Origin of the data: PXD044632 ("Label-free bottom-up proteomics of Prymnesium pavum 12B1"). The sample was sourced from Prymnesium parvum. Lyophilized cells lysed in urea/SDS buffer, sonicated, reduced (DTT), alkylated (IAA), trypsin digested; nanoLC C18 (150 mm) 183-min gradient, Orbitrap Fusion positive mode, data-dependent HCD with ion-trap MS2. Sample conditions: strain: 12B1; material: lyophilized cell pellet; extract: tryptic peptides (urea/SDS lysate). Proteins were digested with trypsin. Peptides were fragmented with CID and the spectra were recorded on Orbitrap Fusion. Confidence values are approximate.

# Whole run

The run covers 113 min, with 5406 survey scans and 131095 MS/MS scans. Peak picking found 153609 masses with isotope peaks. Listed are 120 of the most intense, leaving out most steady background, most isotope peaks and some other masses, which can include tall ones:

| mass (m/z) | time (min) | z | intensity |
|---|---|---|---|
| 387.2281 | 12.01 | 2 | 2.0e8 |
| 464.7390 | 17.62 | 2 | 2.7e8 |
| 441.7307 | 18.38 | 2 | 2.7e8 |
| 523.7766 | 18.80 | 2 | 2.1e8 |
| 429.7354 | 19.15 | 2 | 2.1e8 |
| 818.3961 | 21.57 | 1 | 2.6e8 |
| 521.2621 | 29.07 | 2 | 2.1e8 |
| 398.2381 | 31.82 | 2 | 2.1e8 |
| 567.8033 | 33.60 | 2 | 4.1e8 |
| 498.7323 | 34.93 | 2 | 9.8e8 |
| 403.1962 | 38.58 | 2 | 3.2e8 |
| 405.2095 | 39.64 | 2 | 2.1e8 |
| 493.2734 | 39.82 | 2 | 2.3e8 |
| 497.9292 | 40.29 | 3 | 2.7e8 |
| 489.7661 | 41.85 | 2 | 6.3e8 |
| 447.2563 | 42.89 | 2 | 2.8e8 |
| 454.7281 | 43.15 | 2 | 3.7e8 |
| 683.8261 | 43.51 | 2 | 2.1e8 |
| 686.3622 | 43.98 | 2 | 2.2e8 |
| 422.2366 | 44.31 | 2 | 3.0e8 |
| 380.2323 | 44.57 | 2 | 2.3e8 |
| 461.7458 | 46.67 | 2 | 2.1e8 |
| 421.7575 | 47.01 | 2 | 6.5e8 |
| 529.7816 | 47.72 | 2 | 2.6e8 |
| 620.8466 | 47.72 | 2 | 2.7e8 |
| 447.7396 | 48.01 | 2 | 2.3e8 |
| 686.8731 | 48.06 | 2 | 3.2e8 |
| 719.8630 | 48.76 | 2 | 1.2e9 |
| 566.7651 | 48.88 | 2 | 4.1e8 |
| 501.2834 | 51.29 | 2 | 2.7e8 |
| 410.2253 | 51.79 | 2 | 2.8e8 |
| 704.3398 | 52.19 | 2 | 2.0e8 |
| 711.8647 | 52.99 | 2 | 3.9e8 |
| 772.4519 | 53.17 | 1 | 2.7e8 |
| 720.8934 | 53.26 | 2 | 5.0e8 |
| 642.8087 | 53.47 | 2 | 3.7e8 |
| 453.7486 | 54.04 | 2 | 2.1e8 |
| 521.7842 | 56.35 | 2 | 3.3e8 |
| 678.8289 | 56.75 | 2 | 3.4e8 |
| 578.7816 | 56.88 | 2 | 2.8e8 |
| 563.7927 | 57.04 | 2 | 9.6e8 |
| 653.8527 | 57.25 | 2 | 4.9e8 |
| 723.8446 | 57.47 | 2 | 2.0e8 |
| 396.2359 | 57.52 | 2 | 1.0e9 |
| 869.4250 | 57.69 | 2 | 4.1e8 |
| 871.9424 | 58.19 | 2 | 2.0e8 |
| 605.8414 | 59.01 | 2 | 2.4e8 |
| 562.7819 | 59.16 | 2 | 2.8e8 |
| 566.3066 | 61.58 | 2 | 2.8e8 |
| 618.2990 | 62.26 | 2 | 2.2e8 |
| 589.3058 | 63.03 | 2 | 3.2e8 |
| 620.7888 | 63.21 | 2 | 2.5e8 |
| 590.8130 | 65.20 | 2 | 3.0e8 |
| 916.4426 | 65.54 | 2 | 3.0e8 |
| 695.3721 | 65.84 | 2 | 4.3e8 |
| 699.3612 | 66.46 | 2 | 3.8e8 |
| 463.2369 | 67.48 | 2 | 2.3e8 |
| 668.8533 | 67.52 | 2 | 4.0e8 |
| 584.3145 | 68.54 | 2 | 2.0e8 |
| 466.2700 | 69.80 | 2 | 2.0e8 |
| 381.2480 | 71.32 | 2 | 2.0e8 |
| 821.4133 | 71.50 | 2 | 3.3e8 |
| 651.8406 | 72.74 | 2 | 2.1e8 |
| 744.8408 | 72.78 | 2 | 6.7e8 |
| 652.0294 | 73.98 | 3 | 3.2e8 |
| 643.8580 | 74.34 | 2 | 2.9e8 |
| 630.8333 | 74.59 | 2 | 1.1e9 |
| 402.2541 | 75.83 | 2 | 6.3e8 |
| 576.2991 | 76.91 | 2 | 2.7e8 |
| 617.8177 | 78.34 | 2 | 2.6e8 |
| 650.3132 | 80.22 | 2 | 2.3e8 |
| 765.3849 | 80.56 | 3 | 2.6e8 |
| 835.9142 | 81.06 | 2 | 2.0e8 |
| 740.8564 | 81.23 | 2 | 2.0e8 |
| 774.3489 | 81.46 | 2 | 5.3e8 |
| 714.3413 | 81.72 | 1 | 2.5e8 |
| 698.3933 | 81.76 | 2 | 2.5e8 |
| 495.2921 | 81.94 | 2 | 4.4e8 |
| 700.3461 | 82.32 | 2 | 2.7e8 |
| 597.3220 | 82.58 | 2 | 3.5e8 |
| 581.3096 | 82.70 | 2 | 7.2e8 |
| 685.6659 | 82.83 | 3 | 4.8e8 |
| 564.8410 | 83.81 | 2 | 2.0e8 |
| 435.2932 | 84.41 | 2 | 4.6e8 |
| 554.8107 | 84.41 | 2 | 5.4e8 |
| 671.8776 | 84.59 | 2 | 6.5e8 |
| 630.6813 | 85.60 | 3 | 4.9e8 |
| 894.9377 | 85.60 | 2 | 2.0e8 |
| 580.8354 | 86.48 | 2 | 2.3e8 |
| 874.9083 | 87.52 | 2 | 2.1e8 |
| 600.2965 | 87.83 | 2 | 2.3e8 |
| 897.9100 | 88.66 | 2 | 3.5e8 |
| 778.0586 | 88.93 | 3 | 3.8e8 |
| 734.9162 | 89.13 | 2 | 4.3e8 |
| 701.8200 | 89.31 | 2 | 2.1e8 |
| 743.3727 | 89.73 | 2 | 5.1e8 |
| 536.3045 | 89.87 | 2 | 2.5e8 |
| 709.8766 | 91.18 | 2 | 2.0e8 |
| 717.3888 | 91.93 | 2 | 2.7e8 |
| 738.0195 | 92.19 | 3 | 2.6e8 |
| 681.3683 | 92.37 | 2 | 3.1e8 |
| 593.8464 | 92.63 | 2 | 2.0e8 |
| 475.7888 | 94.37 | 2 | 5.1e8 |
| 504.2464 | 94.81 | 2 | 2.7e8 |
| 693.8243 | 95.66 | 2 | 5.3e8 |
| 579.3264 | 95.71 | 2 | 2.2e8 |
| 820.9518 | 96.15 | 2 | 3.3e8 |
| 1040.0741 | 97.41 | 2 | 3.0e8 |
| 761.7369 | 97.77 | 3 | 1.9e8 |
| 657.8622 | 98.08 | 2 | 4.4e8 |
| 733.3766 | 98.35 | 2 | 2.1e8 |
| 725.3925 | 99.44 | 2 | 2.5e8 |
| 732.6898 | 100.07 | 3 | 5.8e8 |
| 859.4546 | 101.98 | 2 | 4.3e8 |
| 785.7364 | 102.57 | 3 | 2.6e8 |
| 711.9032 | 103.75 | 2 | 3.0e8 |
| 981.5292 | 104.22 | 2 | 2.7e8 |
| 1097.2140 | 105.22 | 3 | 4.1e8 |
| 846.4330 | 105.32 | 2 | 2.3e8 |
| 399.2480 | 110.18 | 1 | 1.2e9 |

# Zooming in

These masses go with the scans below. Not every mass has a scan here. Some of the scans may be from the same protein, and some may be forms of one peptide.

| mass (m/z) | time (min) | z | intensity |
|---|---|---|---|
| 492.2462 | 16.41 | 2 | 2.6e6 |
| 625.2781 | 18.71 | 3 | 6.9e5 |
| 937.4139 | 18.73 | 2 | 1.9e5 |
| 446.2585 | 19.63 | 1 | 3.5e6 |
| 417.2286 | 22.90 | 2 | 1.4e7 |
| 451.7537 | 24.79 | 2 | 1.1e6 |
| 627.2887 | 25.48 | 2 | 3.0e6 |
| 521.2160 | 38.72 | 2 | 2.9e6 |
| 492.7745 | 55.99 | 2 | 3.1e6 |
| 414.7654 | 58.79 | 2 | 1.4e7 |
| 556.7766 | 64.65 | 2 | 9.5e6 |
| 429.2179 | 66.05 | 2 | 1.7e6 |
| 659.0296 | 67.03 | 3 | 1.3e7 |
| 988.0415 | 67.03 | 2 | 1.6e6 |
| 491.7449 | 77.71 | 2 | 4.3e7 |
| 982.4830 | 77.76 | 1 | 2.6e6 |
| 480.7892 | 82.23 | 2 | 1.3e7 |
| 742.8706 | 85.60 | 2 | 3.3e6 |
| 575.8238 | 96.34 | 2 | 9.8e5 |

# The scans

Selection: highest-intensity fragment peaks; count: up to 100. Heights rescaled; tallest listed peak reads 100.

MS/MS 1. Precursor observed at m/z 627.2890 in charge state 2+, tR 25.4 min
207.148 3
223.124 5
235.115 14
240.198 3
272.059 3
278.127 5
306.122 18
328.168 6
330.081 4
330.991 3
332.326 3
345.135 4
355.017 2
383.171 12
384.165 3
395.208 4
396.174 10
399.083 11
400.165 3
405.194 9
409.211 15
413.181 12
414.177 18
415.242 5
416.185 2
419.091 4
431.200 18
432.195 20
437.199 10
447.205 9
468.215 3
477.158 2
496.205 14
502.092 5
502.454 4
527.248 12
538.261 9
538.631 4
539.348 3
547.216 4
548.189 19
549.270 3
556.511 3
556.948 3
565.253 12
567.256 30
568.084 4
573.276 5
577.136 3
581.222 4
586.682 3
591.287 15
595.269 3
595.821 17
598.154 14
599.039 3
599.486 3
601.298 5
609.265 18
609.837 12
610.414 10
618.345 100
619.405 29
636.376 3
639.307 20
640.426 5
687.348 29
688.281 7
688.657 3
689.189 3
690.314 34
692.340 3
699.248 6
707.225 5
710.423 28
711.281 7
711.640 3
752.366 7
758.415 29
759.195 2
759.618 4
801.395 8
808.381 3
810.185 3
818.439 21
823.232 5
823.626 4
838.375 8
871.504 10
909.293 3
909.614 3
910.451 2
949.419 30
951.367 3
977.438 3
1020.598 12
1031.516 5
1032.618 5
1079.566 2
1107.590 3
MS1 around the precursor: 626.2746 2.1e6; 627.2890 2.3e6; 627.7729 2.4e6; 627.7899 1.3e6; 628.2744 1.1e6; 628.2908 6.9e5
Candidate: QSEAQATEYAR
ID confidence: good, 90%
From: Endoplasmic reticulum transmembrane protein (AB1Y20_020996, A0AB34JIE7)
Annotation: 409.211: y3 | 538.261: y4 | 639.307: y5 | 838.375: y7 | 345.135: b3 | 416.185: b4 | 692.340: y6-H2O

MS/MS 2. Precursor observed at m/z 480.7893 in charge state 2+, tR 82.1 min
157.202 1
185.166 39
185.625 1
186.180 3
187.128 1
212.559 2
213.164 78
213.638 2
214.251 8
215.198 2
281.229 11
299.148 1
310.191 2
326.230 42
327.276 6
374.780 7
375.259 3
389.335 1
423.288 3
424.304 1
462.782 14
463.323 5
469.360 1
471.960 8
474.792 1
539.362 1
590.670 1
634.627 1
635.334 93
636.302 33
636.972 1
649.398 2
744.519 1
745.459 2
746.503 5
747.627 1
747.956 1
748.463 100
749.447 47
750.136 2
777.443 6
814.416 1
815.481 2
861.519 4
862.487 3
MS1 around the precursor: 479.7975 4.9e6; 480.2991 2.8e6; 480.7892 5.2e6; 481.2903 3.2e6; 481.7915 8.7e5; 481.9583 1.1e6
Candidate: VLIPDIYK
ID confidence: firm, 99%
From: PX domain-containing protein (AB1Y20_007771, A0AB34IUT6)
Annotation: 635.334: y5 | 861.519: y7 | 213.164: b2 | 423.288: b4 | 185.166: a2

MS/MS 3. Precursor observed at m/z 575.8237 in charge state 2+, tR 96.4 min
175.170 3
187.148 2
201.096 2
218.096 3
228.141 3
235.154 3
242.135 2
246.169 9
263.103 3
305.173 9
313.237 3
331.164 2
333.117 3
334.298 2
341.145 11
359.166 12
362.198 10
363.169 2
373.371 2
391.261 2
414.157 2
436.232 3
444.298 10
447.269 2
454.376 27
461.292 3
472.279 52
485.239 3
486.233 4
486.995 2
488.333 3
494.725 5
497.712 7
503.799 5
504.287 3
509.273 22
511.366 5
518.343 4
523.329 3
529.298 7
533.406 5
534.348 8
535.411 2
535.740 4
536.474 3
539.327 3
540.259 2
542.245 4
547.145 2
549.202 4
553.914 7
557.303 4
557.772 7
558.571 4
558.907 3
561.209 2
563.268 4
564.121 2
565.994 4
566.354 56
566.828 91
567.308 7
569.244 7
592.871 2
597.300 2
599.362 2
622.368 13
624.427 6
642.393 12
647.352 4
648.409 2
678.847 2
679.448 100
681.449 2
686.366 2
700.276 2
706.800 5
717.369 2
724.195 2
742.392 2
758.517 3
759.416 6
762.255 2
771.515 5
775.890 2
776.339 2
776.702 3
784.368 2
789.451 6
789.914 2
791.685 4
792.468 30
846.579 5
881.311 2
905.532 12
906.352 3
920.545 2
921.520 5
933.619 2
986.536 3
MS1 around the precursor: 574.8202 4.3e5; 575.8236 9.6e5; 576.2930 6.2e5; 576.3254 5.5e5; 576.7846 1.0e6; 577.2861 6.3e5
Candidate: SGTLLGIFGSAK
ID confidence: firm, 99%
From: AMP-dependent synthetase/ligase domain-containing protein (AB1Y20_000427, A0AB34K912)
Annotation: 305.173: y3 | 362.198: y4 | 509.273: y5 | 622.368: y6 | 792.468: y8 | 905.532: y9 | 503.799: y10 2+ | 472.279: b5 | 529.298: b6 | 642.393: b7 | 789.451: b8 | 986.536: b11-H2O | 566.828: prec-H2O 2+ | 567.308: prec-NH3 2+ | 363.169: internal-FGSA

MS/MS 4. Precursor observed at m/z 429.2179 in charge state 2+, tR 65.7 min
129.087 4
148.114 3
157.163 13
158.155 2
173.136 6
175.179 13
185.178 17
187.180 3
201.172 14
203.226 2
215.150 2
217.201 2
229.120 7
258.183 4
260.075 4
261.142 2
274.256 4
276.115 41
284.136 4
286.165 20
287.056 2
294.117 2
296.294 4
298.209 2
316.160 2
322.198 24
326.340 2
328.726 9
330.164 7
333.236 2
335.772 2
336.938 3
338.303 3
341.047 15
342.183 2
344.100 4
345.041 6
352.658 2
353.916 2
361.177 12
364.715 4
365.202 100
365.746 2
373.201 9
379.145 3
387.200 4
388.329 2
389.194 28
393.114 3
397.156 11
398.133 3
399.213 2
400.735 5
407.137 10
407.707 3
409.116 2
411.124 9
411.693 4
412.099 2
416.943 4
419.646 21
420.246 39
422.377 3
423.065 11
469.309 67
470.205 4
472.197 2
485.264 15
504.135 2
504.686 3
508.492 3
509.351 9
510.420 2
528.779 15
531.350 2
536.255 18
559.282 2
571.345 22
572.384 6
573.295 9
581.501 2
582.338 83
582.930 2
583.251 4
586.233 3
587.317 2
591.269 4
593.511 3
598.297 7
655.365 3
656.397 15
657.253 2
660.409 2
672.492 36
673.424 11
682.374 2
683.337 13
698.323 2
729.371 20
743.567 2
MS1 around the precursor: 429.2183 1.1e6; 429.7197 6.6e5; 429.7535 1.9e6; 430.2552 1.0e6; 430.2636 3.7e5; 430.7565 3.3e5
Candidate: unknown

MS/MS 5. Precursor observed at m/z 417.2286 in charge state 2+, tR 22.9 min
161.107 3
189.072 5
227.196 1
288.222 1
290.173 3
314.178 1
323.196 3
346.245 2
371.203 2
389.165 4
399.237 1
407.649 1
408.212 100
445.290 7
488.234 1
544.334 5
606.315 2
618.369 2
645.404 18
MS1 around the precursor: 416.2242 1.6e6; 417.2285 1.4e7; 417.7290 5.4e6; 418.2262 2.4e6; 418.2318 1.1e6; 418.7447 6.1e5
Candidate: GMTVQGLK
ID confidence: tentative, 40%
Also possible: GMTVVQAK, speculative, 25%
More than one sequence is compatible with the scan.
From: glutamate--tRNA ligase (AB1Y20_018074, A0AB34JQQ0), if the peptide is right
Annotation under the best match: 445.290: y4 | 544.334: y5 | 645.404: y6 | 323.196: y6 2+ | 189.072: b2 | 408.212: prec-H2O 2+

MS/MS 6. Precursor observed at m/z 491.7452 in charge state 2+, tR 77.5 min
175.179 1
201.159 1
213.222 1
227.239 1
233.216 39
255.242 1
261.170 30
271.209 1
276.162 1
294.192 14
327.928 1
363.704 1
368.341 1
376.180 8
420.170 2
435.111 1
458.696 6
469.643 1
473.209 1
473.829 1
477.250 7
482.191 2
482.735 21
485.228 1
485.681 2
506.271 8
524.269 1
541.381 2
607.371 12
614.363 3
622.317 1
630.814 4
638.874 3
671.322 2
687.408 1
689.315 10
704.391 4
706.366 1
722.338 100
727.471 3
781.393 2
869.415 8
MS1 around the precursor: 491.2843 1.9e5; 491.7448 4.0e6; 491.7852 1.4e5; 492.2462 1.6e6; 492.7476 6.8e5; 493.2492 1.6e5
Candidate: LFDTPDFK
ID confidence: firm, 99%
From: Glycerol-3-phosphate dehydrogenase [NAD(+)] (AB1Y20_003478, A0AB34JF36)
Annotation: 294.192: y2 | 506.271: y4 | 722.338: y6 | 869.415: y7 | 261.170: b2 | 376.180: b3 | 477.250: b4 | 689.315: b6 | 671.322: b6-H2O | 482.735: prec-H2O 2+

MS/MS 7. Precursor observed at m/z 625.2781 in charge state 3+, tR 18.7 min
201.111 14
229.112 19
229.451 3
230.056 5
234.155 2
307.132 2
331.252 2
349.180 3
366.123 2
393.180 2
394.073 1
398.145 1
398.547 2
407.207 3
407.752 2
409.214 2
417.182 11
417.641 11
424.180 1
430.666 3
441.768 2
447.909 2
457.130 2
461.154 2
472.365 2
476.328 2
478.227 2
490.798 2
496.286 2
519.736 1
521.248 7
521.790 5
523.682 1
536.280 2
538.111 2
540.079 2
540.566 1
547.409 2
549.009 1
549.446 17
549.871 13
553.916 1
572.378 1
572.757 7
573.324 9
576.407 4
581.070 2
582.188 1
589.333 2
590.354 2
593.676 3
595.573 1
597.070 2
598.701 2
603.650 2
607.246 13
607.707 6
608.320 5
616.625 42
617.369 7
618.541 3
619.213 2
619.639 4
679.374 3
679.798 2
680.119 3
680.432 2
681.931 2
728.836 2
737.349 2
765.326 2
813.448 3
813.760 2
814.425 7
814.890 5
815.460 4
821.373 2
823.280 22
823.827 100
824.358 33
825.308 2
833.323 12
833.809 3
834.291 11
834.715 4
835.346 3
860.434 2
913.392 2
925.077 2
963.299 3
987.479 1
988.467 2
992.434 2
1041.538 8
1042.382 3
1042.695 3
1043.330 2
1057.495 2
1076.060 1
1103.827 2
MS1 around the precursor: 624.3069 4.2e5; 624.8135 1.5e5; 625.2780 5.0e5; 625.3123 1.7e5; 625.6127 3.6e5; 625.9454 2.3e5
Candidate: VEPTKNDGAEPEEDESK
ID confidence: good, 90%
From: DUF1279 domain-containing protein (AB1Y20_009836, A0AB34K5K1)
Annotation: 478.227: y4 | 607.246: y5 | 833.323: y7 | 417.182: y7 2+ | 229.112: b2 | 521.248: b10 2+ | 409.214: b4-H2O | 824.358: b8-NH3

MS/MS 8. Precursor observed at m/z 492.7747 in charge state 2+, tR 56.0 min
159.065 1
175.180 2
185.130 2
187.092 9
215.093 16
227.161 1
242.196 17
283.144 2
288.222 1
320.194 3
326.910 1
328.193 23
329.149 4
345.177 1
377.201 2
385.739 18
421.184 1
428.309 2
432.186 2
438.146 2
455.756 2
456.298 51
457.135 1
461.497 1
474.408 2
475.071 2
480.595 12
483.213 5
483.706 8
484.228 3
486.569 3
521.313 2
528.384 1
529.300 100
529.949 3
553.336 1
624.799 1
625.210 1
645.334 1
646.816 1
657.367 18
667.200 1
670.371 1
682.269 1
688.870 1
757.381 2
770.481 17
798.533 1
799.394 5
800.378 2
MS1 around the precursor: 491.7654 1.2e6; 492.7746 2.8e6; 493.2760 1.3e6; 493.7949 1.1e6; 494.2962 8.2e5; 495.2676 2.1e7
Candidate: DVLQPGSLR
ID confidence: good, 90%
From: Nucleoside diphosphate kinase-like domain-containing protein (AB1Y20_010493, A0AB34ISE4)
Annotation: 529.300: y5 | 657.367: y6 | 770.481: y7 | 385.739: y7 2+ | 328.193: b3 | 320.194: y6-H2O 2+ | 283.144: internal-QPG

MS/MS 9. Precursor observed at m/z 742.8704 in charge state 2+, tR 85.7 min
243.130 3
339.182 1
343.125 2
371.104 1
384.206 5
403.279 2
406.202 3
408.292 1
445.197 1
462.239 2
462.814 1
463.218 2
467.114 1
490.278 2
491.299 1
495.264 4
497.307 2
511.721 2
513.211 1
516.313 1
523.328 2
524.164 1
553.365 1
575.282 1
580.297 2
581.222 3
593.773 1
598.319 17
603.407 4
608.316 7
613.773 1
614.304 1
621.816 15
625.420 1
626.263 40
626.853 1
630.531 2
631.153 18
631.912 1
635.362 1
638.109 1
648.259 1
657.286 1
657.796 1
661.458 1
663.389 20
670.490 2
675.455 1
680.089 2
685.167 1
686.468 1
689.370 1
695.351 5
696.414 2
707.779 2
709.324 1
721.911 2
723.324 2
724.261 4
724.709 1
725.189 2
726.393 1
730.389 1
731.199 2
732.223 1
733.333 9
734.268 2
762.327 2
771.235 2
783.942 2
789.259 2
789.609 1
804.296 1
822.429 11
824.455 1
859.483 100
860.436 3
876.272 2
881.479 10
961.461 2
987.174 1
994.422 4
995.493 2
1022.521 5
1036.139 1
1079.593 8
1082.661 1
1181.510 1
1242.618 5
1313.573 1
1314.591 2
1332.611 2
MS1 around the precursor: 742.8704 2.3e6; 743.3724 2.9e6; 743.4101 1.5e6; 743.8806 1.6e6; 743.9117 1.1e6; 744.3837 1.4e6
Candidate: LEYGYPVPYVER
ID confidence: firm, 99%
From: NAD-dependent epimerase/dehydratase domain-containing protein (AB1Y20_001196, A0AB34K807)
Annotation: 859.483: y7 | 1022.521: y8 | 1079.593: y9 | 1242.618: y10 | 621.816: y10 2+ | 243.130: b2 | 406.202: b3 | 463.218: b4 | 626.263: b5 | 723.324: b6 | 822.429: b7 | 445.197: b4-H2O | 695.351: a6

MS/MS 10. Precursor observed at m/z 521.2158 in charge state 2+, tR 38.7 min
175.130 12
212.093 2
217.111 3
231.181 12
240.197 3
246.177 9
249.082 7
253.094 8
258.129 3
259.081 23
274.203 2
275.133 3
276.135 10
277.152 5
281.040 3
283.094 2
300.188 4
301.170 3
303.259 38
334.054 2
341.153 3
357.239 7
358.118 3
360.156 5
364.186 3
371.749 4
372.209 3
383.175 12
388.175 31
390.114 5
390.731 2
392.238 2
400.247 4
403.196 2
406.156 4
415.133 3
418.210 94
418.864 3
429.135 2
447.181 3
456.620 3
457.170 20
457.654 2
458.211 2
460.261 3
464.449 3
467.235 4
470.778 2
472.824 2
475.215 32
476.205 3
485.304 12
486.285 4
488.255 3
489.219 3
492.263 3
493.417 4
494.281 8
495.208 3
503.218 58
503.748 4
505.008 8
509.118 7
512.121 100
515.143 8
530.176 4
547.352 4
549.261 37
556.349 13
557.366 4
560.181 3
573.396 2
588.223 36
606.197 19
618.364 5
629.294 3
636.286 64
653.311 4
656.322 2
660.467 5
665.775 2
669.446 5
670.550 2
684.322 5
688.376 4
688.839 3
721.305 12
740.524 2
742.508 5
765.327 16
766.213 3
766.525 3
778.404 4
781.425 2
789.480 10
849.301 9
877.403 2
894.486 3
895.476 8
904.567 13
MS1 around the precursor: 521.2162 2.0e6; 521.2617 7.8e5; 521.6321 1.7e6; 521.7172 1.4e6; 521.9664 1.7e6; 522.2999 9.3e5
Candidate: EFESMDGAR
ID confidence: firm, 98%
From: ATP-grasp domain-containing protein (AB1Y20_020128, A0AB34JWF2)
Annotation: 418.210: y4 | 549.261: y5 | 275.133: y5 2+ | 636.286: y6 | 765.327: y7 | 383.175: y7 2+ | 406.156: b3 | 849.301: b8-H2O

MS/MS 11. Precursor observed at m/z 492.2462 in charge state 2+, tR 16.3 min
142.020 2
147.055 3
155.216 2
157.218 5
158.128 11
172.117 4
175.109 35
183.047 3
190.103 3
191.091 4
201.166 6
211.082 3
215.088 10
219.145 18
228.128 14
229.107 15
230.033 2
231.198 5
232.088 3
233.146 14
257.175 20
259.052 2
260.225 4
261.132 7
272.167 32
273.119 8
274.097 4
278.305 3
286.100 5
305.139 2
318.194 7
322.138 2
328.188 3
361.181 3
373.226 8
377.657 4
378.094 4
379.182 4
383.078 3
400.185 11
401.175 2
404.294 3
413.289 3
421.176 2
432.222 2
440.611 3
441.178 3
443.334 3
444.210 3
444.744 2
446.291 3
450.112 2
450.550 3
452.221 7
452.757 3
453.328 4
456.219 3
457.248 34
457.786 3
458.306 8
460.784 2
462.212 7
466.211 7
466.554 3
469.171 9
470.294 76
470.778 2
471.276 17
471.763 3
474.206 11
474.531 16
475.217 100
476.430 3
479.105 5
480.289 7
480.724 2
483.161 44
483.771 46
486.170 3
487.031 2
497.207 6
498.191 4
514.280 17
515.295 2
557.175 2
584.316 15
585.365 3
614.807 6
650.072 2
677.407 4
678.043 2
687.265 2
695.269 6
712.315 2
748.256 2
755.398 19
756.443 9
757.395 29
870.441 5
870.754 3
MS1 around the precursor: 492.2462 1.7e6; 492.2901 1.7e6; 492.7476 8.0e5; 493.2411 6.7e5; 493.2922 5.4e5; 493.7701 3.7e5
Candidate: LDGNNPTPR
ID confidence: good, 90%
From: Uncharacterized protein (AB1Y20_016408, A0AB34IF34)
Annotation: 272.167: y2 | 373.226: y3 | 584.316: y5 | 755.398: y7 | 870.441: y8 | 400.185: b4 | 712.315: b7 | 497.207: b5-NH3

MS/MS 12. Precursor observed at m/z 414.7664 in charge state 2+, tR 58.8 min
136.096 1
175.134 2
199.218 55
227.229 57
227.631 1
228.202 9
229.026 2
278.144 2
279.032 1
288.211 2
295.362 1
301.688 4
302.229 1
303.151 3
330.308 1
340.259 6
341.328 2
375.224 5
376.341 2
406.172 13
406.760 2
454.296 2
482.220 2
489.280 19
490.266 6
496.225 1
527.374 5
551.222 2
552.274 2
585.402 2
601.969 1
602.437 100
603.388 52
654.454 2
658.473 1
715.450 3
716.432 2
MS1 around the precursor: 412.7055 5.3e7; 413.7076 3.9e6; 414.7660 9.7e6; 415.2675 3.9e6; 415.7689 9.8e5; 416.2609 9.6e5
Candidate: LIINSIR
ID confidence: tentative, 45%
Also possible: LLLNSLR, tentative, 45%
Leucine and isoleucine cannot be told apart here.
From: AP-2 complex subunit alpha (AB1Y20_018415, A0AB34JRK4)
Annotation under the best match: 288.211: y2 | 375.224: y3 | 489.280: y4 | 301.688: y5 2+ | 715.450: y6 | 340.259: b3 | 454.296: b4

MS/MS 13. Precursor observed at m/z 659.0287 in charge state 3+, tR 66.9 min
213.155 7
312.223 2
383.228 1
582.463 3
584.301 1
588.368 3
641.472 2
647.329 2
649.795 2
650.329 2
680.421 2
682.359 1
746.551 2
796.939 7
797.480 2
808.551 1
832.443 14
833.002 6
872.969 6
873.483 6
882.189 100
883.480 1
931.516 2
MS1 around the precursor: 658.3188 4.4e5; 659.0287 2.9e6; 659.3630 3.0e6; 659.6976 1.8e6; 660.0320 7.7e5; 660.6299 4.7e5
Candidate: IVVATKPQDNTQLSGLYK
ID confidence: good, 90%
From: Aminopeptidase N (AB1Y20_007280, A0AB34IX24)
Annotation: 680.421: y6 | 682.359: y12 2+ | 796.939: y14 2+ | 832.443: y15 2+ | 931.516: y17 2+ | 213.155: b2 | 312.223: b3 | 584.301: b11 2+ | 872.969: y16-H2O 2+ | 873.483: y16-NH3 2+

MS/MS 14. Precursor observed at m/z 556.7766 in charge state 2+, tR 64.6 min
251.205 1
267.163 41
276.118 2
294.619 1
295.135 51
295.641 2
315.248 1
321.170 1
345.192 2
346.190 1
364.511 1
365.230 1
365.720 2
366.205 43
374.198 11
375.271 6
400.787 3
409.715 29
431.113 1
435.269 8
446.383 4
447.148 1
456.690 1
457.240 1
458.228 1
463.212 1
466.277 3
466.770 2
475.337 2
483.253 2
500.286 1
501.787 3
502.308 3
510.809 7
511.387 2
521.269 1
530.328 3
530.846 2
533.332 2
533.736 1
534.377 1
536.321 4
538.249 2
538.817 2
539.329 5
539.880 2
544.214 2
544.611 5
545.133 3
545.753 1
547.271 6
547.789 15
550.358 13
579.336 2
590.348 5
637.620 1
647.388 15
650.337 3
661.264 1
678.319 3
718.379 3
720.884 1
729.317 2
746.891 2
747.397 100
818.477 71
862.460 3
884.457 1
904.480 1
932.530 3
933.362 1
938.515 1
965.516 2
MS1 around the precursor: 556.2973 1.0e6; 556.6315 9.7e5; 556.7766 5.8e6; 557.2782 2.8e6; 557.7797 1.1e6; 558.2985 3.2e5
Candidate: FFAPNTPYR
ID confidence: firm, 99%
From: DUF2854 domain-containing protein (AB1Y20_015473, A0AB34K0B4)
Annotation: 650.337: y5 | 747.397: y6 | 374.198: y6 2+ | 409.715: y7 2+ | 965.516: y8 | 483.253: y8 2+ | 295.135: b2 | 678.319: b6 | 321.170: y2-NH3 | 267.163: a2 | 547.789: prec-H2O 2+

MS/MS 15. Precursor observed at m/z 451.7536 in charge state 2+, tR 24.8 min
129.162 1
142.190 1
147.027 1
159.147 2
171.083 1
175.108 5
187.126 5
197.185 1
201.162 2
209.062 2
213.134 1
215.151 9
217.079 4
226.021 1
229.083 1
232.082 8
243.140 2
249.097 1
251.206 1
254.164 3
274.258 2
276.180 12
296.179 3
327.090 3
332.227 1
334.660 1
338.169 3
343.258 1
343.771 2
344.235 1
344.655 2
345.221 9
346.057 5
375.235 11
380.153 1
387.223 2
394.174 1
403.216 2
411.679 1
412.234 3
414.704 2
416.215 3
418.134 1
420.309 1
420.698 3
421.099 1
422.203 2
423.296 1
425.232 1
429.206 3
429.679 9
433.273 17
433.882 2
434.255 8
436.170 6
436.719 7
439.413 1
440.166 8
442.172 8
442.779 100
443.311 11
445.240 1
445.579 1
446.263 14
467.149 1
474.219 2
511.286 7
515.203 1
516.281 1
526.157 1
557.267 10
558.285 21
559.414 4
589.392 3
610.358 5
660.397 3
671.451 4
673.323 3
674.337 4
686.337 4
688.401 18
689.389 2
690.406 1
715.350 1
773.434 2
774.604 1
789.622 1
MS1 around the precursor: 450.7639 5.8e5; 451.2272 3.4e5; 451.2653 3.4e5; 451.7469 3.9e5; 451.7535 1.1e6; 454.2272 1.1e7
Candidate: QNTLAVTR
ID confidence: good, 90%
From: Uncharacterized protein (AB1Y20_003209, A0AB34JDS3)
Annotation: 375.235: y3 | 446.263: y4 | 660.397: y6

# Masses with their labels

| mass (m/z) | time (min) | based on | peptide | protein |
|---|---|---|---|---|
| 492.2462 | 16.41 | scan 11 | LDGNNPTPR | Uncharacterized protein (A0AB34IF34) |
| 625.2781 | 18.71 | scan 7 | VEPTKNDGAEPEEDESK | DUF1279 domain-containing protein (A0AB34K5K1) |
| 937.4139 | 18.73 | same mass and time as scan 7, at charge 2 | VEPTKNDGAEPEEDESK | DUF1279 domain-containing protein (A0AB34K5K1) |
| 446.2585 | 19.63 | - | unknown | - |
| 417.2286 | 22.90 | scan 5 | GMTVQGLK (only a guess) | glutamate--tRNA ligase (A0AB34JQQ0), if the peptide is right |
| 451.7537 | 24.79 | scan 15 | QNTLAVTR | Uncharacterized protein (A0AB34JDS3) |
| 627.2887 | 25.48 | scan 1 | QSEAQATEYAR | Endoplasmic reticulum transmembrane protein (A0AB34JIE7) |
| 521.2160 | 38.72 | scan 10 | EFESMDGAR | ATP-grasp domain-containing protein (A0AB34JWF2) |
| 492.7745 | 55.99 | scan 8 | DVLQPGSLR | Nucleoside diphosphate kinase-like domain-containing protein (A0AB34ISE4) |
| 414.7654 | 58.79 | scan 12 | LIINSIR (I or L uncertain) | AP-2 complex subunit alpha (A0AB34JRK4) |
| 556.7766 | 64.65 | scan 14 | FFAPNTPYR | DUF2854 domain-containing protein (A0AB34K0B4) |
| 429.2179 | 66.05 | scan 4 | unknown | - |
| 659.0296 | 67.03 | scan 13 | IVVATKPQDNTQLSGLYK | Aminopeptidase N (A0AB34IX24) |
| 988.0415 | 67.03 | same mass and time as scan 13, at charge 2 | IVVATKPQDNTQLSGLYK | Aminopeptidase N (A0AB34IX24) |
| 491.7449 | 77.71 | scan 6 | LFDTPDFK | Glycerol-3-phosphate dehydrogenase [NAD(+)] (A0AB34JF36) |
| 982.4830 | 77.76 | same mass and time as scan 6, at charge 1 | LFDTPDFK | Glycerol-3-phosphate dehydrogenase [NAD(+)] (A0AB34JF36) |
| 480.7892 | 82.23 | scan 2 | VLIPDIYK | PX domain-containing protein (A0AB34IUT6) |
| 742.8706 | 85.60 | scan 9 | LEYGYPVPYVER | NAD-dependent epimerase/dehydratase domain-containing protein (A0AB34K807) |
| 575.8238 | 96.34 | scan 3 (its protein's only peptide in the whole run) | SGTLLGIFGSAK | AMP-dependent synthetase/ligase domain-containing protein (A0AB34K912) (rests on one peptide) |